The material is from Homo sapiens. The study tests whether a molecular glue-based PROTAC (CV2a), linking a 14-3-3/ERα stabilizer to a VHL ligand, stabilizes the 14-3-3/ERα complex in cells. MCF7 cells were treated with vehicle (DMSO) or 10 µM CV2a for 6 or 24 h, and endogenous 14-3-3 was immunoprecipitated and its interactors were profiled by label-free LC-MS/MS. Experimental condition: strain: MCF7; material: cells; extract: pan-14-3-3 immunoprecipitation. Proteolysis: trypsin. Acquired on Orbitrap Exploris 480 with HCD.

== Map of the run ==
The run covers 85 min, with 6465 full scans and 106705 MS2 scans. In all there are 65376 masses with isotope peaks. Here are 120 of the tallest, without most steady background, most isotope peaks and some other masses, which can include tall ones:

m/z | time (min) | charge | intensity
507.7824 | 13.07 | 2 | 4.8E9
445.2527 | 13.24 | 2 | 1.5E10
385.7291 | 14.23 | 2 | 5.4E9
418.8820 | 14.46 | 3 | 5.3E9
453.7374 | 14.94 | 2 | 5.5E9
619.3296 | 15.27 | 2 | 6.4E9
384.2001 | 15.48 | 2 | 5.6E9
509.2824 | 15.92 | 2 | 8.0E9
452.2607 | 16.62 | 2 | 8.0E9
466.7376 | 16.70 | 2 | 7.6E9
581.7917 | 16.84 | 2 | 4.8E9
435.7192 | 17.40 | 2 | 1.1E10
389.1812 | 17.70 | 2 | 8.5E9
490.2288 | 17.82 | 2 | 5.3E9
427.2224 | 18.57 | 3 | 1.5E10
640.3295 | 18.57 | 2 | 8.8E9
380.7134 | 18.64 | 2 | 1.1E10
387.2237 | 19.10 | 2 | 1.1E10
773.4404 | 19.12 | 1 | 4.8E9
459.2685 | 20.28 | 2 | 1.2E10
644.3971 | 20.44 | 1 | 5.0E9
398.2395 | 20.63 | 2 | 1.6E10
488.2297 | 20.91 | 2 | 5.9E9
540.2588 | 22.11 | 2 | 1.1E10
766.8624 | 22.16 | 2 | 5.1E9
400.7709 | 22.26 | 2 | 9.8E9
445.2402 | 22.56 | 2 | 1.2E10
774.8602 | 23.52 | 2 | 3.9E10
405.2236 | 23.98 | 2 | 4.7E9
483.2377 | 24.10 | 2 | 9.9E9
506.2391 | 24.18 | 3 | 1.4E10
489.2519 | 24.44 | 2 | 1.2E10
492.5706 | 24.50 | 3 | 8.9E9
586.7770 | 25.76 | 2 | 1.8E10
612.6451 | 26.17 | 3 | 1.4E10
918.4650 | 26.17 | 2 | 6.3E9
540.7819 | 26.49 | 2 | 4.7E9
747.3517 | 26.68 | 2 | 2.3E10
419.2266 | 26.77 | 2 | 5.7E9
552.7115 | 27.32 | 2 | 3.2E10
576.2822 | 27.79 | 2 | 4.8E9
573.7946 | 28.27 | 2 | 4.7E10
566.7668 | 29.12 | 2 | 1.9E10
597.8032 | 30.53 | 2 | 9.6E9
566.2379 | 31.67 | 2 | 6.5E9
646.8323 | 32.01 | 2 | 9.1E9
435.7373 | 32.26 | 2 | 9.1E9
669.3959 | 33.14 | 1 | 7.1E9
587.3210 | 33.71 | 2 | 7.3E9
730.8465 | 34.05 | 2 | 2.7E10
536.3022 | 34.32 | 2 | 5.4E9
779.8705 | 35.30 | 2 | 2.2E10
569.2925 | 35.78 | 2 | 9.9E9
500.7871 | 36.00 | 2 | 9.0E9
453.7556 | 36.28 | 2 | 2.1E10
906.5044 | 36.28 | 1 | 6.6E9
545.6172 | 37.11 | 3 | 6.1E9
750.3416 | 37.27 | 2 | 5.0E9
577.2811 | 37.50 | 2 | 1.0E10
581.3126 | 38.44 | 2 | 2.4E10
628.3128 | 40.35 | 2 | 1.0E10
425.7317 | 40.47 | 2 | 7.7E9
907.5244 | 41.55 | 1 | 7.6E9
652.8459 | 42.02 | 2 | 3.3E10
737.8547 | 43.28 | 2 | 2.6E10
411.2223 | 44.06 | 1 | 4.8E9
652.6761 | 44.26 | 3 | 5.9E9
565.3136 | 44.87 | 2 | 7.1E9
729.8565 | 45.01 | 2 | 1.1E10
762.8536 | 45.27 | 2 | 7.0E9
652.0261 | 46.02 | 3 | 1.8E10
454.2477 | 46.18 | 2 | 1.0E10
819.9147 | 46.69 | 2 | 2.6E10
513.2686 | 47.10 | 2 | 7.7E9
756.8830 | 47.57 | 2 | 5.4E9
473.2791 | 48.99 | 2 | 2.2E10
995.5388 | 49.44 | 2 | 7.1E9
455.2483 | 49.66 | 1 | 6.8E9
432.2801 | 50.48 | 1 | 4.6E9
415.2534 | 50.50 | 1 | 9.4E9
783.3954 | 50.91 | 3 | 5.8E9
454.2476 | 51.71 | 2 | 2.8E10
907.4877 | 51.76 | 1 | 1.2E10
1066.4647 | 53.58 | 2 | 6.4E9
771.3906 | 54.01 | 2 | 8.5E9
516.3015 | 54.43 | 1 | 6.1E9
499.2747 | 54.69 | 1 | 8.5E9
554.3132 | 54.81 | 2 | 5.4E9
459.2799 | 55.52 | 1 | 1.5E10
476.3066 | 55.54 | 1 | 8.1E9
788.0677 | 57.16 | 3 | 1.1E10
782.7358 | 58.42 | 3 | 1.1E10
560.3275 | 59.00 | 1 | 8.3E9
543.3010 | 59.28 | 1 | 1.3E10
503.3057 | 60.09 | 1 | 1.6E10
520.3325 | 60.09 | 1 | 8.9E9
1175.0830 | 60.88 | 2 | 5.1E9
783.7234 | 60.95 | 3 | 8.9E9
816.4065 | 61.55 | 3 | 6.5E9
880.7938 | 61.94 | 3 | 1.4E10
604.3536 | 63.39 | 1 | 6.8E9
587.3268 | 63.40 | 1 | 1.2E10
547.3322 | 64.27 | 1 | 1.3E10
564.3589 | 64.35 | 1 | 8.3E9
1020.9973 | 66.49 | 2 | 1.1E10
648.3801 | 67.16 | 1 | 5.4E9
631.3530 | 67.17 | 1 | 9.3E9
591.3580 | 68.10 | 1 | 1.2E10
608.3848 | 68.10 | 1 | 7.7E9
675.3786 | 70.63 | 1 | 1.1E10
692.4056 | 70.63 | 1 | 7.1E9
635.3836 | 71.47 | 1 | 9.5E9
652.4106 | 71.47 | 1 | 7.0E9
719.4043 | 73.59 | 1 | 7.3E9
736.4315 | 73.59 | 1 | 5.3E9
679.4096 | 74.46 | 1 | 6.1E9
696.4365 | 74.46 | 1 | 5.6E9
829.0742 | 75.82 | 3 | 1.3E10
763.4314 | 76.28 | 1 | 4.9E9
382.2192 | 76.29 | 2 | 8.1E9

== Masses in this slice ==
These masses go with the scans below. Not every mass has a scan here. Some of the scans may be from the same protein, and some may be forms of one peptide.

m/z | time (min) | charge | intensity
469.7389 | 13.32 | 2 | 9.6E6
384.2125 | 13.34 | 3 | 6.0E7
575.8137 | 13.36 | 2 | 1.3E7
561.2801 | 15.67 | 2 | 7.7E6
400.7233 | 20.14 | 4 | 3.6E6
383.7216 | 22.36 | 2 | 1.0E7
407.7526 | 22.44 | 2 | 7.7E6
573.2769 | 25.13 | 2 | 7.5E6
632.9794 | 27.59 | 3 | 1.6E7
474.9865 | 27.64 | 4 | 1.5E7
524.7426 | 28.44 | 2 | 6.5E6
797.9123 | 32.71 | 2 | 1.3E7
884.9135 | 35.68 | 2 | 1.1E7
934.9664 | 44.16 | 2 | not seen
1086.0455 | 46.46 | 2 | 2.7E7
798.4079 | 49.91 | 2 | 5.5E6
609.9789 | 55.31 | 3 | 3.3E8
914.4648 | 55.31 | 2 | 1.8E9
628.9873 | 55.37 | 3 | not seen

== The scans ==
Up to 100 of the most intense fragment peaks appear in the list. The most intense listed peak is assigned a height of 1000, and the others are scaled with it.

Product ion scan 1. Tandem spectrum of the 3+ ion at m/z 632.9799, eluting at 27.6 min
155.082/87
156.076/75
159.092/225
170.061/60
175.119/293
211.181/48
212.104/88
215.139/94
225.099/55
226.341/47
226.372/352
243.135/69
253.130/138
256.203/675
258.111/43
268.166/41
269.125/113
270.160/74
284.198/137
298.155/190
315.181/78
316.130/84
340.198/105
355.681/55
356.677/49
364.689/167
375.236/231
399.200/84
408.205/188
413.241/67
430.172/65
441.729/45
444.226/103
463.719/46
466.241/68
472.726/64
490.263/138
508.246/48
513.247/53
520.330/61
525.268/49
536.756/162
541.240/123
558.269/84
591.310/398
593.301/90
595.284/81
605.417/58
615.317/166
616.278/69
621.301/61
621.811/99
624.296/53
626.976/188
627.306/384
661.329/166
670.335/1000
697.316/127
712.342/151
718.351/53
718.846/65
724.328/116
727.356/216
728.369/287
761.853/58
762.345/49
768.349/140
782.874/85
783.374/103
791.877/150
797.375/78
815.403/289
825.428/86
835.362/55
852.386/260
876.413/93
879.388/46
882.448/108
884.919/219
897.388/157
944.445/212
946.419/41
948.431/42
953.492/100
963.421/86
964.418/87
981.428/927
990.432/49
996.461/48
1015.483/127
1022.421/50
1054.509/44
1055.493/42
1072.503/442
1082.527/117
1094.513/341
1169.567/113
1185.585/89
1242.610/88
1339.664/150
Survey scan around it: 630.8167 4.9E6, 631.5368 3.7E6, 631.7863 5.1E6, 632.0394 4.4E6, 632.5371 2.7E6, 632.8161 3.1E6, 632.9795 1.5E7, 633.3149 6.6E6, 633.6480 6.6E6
Ranked matches:
1) KWENPGLGAESHTDSLR (confidence 99%)
Fragment matches:
int(PG)	155.082
imm. W	159.092
y1	175.119
int(NP)	212.104
int(SH)	225.099
int(GAE)	258.111
int(PGL)	268.166
int(NPG)	269.125
b2-NH3	298.155
b2	315.181
int(WE)	316.130
y6-H2O++	355.681
b6++	356.677
y6++	364.689
y3	375.236
y7-H2O++	399.200
y7++	408.205
int(WEN)	430.172
b8++	441.729
b3	444.226
y8-H2O++	463.719
y8++	472.726
y4	490.263
y9++	508.246
int(PGLGAE)	525.268
y10++	536.756
b4-NH3	541.240
b4	558.269
y5	591.310
y11++	593.301
y12++	621.811
precursor-H2O+++	626.976
precursor-NH3+++	627.306
y13-H2O++	661.329
y13++	670.335
b6	712.342
y14-H2O++	718.351
y14-NH3++	718.846
y14++	727.356
y6	728.369
b14++	761.853
y15-H2O++	782.874
y15-H2O++ isotope	783.374
y15++	791.877
y7	815.403
b7	825.428
y16-NH3++	876.413
b8	882.448
y16++	884.919
y8	944.445
b9	953.492
y9	1015.483
y10	1072.503
b10	1082.527
b11	1169.567
y11	1185.585
y12	1242.610
y13	1339.664

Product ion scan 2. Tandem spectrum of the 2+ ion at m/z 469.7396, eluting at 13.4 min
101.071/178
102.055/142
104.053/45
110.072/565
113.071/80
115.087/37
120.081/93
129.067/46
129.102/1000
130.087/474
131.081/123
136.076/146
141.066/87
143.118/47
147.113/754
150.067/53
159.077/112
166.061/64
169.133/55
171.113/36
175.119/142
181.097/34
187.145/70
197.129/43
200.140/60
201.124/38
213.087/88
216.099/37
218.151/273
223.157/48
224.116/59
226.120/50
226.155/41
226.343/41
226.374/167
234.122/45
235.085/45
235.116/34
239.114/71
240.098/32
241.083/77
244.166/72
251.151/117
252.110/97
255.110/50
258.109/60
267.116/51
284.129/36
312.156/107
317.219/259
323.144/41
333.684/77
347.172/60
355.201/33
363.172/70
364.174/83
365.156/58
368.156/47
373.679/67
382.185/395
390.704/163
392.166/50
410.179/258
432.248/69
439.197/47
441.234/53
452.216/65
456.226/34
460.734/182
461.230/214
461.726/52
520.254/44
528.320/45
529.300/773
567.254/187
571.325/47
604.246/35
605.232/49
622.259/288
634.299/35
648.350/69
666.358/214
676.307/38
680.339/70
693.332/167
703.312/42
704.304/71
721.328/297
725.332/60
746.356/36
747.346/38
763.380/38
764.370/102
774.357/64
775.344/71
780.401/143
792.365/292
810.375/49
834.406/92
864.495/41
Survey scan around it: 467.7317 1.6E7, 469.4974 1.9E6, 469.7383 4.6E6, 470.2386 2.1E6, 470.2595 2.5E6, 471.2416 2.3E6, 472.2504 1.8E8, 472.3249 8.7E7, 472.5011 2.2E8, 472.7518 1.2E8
Ranked matches:
1) GTNHPDVAK (confidence 99%)
Fragment matches:
imm. H	110.072
y1-H2O	129.102
y1-NH3	130.087
a2	131.081
b2-H2O	141.066
int(VA-CO)	143.118
y1	147.113
b2	159.077
int(VA)	171.113
y2-H2O	200.140
y2-NH3	201.124
int(PD)	213.087
int(TN)	216.099
y2	218.151
int(NH-CO)	224.116
int(NH)	252.110
b3-H2O	255.110
int(PDV)	312.156
y3	317.219
y6++	333.684
a4	382.185
y7++	390.704
b4-H2O	392.166
b4	410.179
y4	432.248
precursor-H2O++	460.734
precursor-NH3++	461.230
y5	529.300
b6-H2O	604.246
b6-NH3	605.232
b6	622.259
y6-H2O	648.350
y6	666.358
a7	693.332
b7-H2O	703.312
b7-NH3	704.304
b7	721.328
y7-NH3	763.380
a8	764.370
b8-H2O	774.357
b8-NH3	775.344
y7	780.401
b8	792.365

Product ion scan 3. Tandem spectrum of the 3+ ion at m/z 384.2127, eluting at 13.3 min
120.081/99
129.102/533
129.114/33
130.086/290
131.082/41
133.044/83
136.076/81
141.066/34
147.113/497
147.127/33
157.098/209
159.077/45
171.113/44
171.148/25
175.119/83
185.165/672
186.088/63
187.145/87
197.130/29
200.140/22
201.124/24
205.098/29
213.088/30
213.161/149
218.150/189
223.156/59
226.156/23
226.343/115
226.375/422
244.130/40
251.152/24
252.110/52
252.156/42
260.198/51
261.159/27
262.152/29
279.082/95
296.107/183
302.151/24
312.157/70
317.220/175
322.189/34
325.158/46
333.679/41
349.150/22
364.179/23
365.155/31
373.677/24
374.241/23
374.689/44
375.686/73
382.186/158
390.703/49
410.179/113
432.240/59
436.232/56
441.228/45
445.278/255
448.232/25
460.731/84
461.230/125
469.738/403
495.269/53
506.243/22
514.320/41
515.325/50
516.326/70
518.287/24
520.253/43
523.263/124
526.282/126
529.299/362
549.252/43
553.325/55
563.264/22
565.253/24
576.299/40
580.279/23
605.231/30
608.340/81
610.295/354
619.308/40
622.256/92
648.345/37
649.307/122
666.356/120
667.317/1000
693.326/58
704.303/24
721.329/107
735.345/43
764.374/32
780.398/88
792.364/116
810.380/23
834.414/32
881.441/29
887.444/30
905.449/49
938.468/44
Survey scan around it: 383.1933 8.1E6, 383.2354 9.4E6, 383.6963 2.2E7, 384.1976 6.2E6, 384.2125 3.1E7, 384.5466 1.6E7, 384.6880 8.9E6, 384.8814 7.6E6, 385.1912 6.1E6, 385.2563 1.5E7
Relative to scan 2, the neutral mass is about 212.15 Da heavier. The two peak together, so the shorter may have broken off the longer in the ion source. Recurring here: scan 2's y2, y3, y4, y5, y6, y6++, y7 and y7++. Moved by the same mass: that scan's b6 to 834.414 (b8 here).
Ranked matches:
1) VLGTNHPDVAK (confidence 99%)
Fragment matches:
y1-H2O	129.102
y1-NH3	130.086
y1	147.113
a2	185.165
y2-H2O	200.140
y2-NH3	201.124
b2	213.161
y2	218.150
int(PDV)	312.157
y3	317.220
y6++	333.679
y7-NH3++	382.186
y7++	390.703
int(GTNH)	410.179
y4	432.240
y8++	441.228
y9-H2O++	460.731
y9-NH3++	461.230
y9++	469.738
y10++	526.282
y5	529.299
y6-H2O	648.345
y6	666.356
y7	780.398
b8	834.414
y8	881.441
y9	938.468
Further peaks fit a co-eluting peptide: VGSSNFR (2+), giving b2 157.098, y1 175.119, b3 244.130, y2 322.189, y3 436.232, y4 523.263, y5 610.295, y6 667.317

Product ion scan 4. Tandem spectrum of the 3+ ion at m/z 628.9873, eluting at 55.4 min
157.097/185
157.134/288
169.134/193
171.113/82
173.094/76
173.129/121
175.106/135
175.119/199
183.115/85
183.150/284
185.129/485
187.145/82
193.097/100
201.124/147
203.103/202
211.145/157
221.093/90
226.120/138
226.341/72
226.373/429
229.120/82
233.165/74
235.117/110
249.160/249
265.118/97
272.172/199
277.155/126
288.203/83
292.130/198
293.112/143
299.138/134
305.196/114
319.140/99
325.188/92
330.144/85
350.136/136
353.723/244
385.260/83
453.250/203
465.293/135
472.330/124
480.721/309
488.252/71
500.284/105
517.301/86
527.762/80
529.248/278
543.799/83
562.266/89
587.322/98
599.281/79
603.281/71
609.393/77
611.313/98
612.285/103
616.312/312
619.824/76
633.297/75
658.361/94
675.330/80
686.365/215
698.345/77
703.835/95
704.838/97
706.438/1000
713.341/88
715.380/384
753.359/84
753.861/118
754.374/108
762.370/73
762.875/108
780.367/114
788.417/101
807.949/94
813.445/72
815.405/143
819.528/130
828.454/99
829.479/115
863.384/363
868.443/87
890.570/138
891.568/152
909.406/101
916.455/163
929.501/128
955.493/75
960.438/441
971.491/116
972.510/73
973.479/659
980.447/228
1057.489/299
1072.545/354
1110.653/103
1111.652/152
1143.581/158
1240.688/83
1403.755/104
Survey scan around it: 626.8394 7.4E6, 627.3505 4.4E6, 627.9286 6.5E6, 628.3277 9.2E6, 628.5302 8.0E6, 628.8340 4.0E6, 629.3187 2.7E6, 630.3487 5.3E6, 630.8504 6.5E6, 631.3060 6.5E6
Ranked matches:
1) (+57.02)-APQVYVLPPPEEEMTK (confidence 30%)
2) anything else (confidence 70%)
Fragment matches:
b2	226.120
b4	453.250
y8++	480.721
y9++	529.248
b5-NH3	599.281
b5	616.312
b6-NH3	698.345
b6	715.380
y7	863.384
y8	960.438
y9	1057.489

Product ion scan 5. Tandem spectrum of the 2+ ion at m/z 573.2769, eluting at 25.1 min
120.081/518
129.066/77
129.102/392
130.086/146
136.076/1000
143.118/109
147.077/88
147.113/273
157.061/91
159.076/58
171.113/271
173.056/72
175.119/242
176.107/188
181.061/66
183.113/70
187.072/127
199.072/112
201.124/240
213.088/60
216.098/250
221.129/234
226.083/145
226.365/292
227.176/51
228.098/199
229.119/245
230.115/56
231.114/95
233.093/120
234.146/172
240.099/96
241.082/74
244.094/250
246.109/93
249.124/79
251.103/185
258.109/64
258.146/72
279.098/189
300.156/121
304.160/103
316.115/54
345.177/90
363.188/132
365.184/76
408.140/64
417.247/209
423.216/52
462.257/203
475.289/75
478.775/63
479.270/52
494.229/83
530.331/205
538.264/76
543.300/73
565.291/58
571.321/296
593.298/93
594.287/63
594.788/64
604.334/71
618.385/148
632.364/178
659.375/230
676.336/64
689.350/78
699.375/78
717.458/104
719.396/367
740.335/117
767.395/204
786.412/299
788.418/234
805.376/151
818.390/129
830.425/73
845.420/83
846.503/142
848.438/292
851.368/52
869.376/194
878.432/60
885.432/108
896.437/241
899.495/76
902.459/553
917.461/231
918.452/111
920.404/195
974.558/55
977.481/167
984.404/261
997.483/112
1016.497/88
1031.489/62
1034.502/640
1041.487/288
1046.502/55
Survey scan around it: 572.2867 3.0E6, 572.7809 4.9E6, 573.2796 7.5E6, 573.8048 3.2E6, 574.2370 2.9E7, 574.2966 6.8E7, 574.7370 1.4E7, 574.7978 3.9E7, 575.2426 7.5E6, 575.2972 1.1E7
Ranked matches:
1) NENEEILER (confidence 99%)
Fragment matches:
y1	175.119
a2	216.098
b2-H2O	226.083
b2	244.094
y2	304.160
y3	417.247
y4	530.331
y5	659.375
y6	788.418
y7-NH3	885.432
y7	902.459
y8	1031.489

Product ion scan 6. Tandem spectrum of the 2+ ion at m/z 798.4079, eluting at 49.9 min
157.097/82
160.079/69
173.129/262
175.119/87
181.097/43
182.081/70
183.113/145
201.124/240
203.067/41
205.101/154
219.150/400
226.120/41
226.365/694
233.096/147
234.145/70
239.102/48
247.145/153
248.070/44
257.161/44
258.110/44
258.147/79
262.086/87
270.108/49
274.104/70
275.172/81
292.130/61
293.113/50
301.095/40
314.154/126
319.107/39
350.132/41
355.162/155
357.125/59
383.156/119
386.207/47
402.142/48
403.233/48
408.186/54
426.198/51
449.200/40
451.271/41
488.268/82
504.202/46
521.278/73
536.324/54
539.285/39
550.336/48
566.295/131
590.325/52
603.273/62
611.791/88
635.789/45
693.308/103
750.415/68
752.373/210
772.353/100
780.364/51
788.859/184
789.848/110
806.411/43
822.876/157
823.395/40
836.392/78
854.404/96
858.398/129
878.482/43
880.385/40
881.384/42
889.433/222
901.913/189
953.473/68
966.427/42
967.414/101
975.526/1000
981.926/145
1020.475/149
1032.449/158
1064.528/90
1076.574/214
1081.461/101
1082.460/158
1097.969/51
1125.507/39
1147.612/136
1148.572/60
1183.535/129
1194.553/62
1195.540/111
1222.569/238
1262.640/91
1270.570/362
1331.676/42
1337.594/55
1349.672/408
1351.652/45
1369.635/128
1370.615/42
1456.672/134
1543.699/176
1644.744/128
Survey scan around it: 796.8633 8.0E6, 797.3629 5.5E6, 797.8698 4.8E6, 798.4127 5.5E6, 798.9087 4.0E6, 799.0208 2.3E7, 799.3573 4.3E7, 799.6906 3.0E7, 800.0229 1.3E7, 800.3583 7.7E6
Ranked matches:
1) FVSDATPQAEVYLR (confidence 99%)
Fragment matches:
y1	175.119
a2	219.150
b2	247.145
int(SDA)	274.104
int(PQAE)	426.198
b4	449.200
y3	451.271
y8++	488.268
y4	550.336
b6-H2O	603.273
y6	750.415
y7	878.482
y8	975.526
y9	1076.574
y10	1147.612
y11	1262.640
y12	1349.672

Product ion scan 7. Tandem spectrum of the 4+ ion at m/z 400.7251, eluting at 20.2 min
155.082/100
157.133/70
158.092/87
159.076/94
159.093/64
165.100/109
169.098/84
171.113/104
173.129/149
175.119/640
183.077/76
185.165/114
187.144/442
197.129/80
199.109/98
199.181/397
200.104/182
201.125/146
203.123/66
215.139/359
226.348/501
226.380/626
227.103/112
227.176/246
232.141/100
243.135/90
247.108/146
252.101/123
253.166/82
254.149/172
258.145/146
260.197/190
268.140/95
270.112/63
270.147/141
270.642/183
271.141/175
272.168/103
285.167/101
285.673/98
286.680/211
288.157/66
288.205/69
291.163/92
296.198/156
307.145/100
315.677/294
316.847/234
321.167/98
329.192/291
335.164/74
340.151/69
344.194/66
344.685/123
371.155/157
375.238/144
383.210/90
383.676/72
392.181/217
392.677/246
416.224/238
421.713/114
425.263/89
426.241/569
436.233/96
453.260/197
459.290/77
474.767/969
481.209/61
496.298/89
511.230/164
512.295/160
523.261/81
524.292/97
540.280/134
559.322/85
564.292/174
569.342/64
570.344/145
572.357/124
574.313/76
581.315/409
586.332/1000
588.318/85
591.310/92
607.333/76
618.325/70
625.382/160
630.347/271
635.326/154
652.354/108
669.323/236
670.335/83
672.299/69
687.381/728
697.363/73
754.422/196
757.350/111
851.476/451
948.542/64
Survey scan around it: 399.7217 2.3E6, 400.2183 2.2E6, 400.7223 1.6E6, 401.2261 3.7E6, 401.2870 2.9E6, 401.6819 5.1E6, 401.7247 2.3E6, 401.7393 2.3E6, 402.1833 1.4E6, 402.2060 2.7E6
Ranked matches:
1) QRPAAGAPPELHSLR (confidence 99%)
Fragment matches:
y1-NH3	158.092
y1	175.119
int(AAG)	200.104
b2-NH3	268.140
int(AAGA)	271.141
b2	285.167
y2	288.205
b6++	291.163
y8+++	316.847
y3	375.238
y11+++	383.210
a4	425.263
y7++	426.241
b4-NH3	436.233
b4	453.260
y8++	474.767
a5	496.298
y4	512.295
b5	524.292
b6-NH3	564.292
y11++	574.313
b6	581.315
y5	625.382
b7-NH3	635.326
b7	652.354
y6	754.422
y7	851.476

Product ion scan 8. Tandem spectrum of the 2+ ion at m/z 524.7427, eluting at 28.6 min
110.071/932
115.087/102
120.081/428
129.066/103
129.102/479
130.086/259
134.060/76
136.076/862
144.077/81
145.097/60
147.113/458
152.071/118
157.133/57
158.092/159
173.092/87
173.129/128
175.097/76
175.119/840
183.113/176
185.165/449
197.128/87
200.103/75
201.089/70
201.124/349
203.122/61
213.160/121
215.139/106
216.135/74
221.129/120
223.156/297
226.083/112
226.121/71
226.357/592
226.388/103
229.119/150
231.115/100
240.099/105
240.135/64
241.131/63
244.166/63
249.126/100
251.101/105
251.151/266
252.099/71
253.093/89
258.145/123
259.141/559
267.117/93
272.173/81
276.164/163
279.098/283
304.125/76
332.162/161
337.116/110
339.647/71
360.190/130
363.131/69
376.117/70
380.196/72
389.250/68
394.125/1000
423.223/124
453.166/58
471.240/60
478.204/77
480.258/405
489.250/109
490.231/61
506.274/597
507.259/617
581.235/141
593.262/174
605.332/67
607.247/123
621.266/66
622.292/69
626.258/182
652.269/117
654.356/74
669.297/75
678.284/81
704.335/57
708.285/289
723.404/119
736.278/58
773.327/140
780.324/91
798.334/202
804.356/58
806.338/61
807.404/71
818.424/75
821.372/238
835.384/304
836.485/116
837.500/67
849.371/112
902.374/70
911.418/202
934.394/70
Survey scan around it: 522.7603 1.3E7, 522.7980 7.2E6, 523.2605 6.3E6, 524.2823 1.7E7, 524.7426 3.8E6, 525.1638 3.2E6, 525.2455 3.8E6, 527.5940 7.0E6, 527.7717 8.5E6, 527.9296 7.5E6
Ranked matches:
1) HLEMDFEK (confidence 99%)
Fragment matches:
imm. H	110.071
imm. F	120.081
y1-H2O	129.102
y1-NH3	130.086
y1	147.113
a2	223.156
b2	251.151
y2-H2O	258.145
int(EMD)	376.117
b3	380.196
y3	423.223
b5	626.258
y5-NH3	652.269
y5	669.297
b6	773.327
y6-H2O	780.324
y6	798.334
b7	902.374
y7	911.418

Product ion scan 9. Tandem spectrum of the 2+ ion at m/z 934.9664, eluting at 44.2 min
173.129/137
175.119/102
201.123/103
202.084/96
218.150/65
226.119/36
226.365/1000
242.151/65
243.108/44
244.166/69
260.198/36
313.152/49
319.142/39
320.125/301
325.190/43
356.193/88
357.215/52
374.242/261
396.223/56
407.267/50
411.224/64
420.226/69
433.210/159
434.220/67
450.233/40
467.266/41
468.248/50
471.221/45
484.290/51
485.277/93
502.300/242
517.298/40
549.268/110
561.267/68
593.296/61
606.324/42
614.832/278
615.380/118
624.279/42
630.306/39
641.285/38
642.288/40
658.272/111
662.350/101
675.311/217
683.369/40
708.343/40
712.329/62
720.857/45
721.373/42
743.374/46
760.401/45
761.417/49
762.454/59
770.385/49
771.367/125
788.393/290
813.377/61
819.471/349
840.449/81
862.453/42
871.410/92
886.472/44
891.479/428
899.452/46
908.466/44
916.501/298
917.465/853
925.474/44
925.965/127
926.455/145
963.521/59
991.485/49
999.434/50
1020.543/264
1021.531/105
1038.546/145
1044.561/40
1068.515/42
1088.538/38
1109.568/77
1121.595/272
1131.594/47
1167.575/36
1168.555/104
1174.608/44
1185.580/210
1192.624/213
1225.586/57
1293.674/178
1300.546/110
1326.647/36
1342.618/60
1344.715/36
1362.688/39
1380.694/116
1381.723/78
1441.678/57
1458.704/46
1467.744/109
Ranked matches:
1) SLSNSSTATGTTVIEC(+57.02)IK (confidence 99%)
Fragment matches:
a2	173.129
b2	201.123
y2	260.198
y3	420.226
b5-H2O	471.221
y4	549.268
y5	662.350
y6	761.417
y7	862.453
precursor-H2O++	925.965
precursor-NH3++	926.455
y8	963.521
y9	1020.543
y10	1121.595
y11-H2O	1174.608
y11	1192.624
y12	1293.674
y13-H2O	1362.688
y13	1380.694
y14	1467.744

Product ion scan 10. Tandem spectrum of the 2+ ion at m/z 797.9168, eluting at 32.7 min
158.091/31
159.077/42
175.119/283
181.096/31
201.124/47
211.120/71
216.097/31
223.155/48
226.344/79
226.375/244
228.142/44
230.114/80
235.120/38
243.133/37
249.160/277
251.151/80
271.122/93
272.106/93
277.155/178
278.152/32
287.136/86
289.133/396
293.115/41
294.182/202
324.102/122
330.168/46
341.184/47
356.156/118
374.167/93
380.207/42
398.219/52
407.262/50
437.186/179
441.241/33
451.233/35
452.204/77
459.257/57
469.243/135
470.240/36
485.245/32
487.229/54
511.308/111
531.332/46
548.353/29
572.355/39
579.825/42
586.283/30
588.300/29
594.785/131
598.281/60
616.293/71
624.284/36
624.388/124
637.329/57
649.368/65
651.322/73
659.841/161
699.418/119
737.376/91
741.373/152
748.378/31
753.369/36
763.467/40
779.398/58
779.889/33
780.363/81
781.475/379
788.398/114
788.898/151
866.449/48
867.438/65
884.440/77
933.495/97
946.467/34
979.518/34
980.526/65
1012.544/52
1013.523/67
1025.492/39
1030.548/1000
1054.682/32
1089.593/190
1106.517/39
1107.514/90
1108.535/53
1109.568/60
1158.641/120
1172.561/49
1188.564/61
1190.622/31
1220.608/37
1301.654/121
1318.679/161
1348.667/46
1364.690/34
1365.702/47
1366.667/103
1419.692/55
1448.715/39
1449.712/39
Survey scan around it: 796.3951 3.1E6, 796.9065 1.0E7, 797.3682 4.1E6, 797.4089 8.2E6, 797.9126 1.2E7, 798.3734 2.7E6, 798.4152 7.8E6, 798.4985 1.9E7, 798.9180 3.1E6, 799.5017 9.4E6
Ranked matches:
1) IYC(+57.02)KPHFNQLFK (confidence 99%)
Fragment matches:
a2	249.160
b2	277.155
y2	294.182
y3	407.262
b3	437.186
y9++	579.825
b9++	594.785
y5	649.368
b10++	651.322
y10++	659.841
int(PHFNQL)	737.376
y11++	741.373
y7	933.495
b7	946.467
y8-NH3	1013.523
y8	1030.548
y9	1158.641
b9	1188.564
b10	1301.654
y10	1318.679
b11	1448.715
b11 isotope	1449.712

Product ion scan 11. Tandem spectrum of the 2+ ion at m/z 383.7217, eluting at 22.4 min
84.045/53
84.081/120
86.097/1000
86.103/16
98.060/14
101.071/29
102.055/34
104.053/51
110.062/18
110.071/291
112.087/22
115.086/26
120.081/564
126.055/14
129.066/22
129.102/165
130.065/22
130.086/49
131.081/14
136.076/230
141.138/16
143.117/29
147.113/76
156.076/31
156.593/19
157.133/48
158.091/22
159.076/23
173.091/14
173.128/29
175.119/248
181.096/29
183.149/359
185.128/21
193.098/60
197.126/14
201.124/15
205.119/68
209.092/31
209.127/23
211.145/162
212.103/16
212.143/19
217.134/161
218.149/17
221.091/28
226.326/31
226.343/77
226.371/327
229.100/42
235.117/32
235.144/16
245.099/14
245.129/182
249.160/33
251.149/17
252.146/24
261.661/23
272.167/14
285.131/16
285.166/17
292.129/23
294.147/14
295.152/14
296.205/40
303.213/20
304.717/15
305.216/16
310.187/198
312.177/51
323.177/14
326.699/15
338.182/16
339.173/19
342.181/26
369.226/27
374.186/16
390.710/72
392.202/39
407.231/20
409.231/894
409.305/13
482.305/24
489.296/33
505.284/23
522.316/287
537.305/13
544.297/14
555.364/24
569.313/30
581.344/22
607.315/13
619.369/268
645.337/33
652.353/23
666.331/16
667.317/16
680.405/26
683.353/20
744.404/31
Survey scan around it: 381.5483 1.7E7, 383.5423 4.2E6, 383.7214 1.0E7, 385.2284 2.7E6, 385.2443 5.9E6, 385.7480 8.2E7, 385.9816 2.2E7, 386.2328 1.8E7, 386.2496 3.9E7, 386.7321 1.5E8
Ranked matches: unassigned

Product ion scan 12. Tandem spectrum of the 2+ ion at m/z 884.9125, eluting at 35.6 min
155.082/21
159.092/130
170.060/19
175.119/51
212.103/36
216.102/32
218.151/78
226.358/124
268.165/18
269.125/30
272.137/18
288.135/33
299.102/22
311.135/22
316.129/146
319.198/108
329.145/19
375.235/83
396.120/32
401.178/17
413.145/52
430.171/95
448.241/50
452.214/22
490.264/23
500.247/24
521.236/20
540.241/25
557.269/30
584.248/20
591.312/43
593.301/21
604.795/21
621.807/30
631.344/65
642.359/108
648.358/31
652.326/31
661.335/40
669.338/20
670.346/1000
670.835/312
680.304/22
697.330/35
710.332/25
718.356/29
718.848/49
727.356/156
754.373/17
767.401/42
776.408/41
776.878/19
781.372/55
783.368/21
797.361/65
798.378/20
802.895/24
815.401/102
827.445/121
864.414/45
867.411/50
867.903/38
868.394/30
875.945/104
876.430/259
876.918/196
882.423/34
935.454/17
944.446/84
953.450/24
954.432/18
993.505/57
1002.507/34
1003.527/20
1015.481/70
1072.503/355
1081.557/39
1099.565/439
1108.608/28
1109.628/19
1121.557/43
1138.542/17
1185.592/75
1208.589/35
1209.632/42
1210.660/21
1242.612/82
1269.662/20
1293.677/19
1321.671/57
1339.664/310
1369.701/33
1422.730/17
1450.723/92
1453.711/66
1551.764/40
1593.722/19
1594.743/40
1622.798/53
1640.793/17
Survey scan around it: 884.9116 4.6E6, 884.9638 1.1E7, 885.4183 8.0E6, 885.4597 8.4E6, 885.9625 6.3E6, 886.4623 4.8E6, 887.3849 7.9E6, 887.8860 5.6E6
Relative to scan 1, this peptide measures about 128.11 Da lighter. Recurring here: that scan's y9, y10, y11, y11++, y12, y12++, y13 and y14++. Moved by the same mass: scan 1's b4 to 430.171 (b3 here), b6 to 584.248 (b5 here), b7 to 697.330 (b6 here), b10 to 954.432 (b9 here).
Ranked matches:
1) WENPGLGAESHTDSLR (confidence 90%)
Fragment matches:
int(PG)	155.082
imm. W	159.092
y1	175.119
int(NP)	212.103
int(PGL)	268.165
int(NPG)	269.125
a2	288.135
b2	316.129
y3	375.235
b3-NH3	413.145
b3	430.171
y4	490.264
b5	584.248
y5	591.312
y11++	593.301
y12++	621.807
y13-H2O++	661.335
a6	669.338
b6-NH3	680.304
b6	697.330
y14-H2O++	718.356
y14-NH3++	718.848
y14++	727.356
y15-NH3++	783.368
y7-NH3	798.378
y7	815.401
y8	944.446
b9	954.432
y9	1015.481
y10	1072.503
y11	1185.592
y12	1242.612
y13	1339.664
y14	1453.711
Further peaks fit a co-eluting peptide: DREVGIPPEQSLETAK (2+), giving y2 218.151, b2 272.137, y3 319.198, b3 401.178, y4 448.241, b4 500.247, b5 557.269, y6 648.358, b9 993.505, y9 1002.507, y10 1099.565, b10 1121.557, b11 1208.589, b12 1321.671, b13 1450.723, b14 1551.764, b15 1622.798

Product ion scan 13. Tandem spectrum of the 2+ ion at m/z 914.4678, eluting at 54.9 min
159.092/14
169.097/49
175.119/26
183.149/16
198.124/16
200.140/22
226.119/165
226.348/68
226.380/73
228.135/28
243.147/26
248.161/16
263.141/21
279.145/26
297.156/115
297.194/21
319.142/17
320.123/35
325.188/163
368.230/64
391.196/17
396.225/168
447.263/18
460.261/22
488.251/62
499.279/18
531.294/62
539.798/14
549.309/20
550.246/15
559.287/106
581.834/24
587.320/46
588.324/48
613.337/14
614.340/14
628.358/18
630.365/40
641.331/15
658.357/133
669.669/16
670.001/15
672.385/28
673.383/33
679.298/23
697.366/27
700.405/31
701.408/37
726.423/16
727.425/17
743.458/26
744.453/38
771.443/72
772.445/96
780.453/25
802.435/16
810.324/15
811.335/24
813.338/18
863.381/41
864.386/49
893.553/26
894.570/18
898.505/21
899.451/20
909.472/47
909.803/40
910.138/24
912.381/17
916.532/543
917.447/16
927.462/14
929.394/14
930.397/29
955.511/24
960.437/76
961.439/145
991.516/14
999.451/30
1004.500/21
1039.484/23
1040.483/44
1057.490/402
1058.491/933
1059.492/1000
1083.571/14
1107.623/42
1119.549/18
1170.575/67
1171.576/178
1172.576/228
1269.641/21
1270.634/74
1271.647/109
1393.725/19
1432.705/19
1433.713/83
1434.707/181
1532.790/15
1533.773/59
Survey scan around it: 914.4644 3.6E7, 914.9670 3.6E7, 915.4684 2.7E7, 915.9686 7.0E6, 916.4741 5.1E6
Ranked matches:
1) APQVYVLPPPEEEMTK (confidence 99%)
Fragment matches:
b2	169.097
y2	248.161
b3-H2O	279.145
b3	297.156
a4	368.230
b4	396.225
a5	531.294
b5	559.287
a6	630.365
b6-NH3	641.331
b6	658.357
b7	771.443
y7	863.381
y8	960.437
y9-H2O	1039.484
y9	1057.490
y10	1170.575
y11	1269.641
y12	1432.705

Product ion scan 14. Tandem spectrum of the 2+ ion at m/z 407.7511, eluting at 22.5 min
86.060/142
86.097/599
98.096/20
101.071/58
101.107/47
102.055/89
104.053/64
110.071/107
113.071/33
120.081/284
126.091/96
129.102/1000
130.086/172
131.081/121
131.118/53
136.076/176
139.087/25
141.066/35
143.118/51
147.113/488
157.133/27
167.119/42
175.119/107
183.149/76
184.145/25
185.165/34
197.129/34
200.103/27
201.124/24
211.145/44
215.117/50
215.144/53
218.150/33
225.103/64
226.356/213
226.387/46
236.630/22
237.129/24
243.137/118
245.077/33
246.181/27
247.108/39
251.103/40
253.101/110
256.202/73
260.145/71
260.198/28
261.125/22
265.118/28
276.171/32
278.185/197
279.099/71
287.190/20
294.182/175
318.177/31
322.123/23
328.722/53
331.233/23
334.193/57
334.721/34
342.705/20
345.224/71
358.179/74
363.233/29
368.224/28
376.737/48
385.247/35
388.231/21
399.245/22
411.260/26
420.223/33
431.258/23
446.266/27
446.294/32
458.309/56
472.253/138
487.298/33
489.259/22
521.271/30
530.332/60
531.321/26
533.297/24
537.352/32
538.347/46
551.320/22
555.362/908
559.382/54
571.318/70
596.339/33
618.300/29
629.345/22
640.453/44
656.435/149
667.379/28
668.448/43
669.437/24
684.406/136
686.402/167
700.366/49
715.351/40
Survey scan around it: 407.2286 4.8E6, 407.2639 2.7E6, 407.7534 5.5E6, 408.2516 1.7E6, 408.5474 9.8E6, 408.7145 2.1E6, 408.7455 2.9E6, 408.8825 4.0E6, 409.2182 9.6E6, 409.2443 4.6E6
Ranked matches:
1) KMPIIGR (confidence 99%)
Fragment matches:
imm. L/I	86.097
a1	101.107
imm. M	104.053
y1	175.119
y2-NH3	215.117
b2	260.145
y5++	278.185
y3	345.224
y4	458.309
y5	555.362
y6	686.402

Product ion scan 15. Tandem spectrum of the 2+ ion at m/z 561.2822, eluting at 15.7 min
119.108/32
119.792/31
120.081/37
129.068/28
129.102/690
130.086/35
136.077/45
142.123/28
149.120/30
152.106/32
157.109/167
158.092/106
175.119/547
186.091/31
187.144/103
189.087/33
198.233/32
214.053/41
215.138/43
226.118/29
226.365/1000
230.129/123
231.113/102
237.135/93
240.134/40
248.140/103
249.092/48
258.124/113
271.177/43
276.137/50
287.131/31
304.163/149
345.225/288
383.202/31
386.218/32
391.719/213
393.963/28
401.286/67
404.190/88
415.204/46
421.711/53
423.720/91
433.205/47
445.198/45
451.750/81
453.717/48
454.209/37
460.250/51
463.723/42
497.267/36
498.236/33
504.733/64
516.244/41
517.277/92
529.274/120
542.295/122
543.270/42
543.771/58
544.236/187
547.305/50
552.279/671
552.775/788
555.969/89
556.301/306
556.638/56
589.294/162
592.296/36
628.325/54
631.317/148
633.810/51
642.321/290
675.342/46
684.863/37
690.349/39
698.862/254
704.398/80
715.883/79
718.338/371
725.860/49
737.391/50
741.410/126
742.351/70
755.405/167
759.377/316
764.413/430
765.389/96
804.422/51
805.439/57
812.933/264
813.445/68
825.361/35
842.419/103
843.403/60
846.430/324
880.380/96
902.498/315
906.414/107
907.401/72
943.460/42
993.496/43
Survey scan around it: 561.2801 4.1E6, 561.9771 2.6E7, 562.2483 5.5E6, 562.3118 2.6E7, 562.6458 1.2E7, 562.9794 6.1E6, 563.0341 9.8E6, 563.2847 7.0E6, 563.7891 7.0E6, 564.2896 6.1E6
Ranked matches:
1) QFKEEDGLR (confidence 99%)
Fragment matches:
imm. F	120.081
y1-H2O	157.109
y1-NH3	158.092
y1	175.119
a2	248.140
b2-H2O	258.124
y2-NH3	271.177
b2	276.137
y3	345.225
b3-H2O	386.218
y7-NH3++	415.204
y7++	423.720
y4	460.250
b4-NH3	516.244
precursor-H2O++	552.279
precursor-NH3++	552.775
y5	589.294
y6	718.338
y7	846.430
y8	993.496
Further peaks fit a co-eluting peptide: ITM(+15.99)QNLNDR (2+), giving b2 215.138, y3 404.190, y4 517.277, y5 631.317, y6 759.377, y7 906.414

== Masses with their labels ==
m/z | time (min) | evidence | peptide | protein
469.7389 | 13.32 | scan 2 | GTNHPDVAK | KLC4
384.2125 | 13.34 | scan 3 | VLGTNHPDVAK | KLC4
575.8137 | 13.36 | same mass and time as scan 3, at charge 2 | VLGTNHPDVAK | KLC4
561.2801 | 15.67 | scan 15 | QFKEEDGLR | VAPB
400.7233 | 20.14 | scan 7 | QRPAAGAPPELHSLR | HOOK2
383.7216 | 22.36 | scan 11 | unknown | -
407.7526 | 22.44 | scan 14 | KMPIIGR | SGPL1
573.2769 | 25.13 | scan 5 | NENEEILER | LIMA1
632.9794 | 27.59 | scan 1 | KWENPGLGAESHTDSLR | LIMA1
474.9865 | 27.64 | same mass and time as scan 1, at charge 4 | KWENPGLGAESHTDSLR | LIMA1
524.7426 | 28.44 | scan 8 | HLEMDFEK | HOOK2
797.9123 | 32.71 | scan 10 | IYC(+57.02)KPHFNQLFK | LIMA1
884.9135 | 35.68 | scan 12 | WENPGLGAESHTDSLR | LIMA1
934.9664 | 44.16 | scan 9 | SLSNSSTATGTTVIEC(+57.02)IK | NHS
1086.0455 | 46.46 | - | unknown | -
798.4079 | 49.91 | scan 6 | FVSDATPQAEVYLR | TBC1D7
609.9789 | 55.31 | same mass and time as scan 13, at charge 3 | APQVYVLPPPEEEMTK | -
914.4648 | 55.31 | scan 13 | APQVYVLPPPEEEMTK | -
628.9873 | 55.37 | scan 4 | (+57.02)-APQVYVLPPPEEEMTK (only a guess) | -

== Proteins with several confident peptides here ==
- Scans 1, 5, 10 and 12: 4 peptides of LIM domain and actin-binding protein 1 (LIMA1, Q9UHB6). These scans cover residues 75-91, 436-447 and 469-477 of its 759 residues.
- Scans 2 and 3: 2 peptides of Kinesin light chain 4 (KLC4, Q9NSK0). These scans cover residues 328-338 of its 619 residues.
- Scans 7 and 8: 2 peptides of Protein Hook homolog 2 (HOOK2, Q96ED9). These scans cover residues 618-632 and 644-651 of its 719 residues.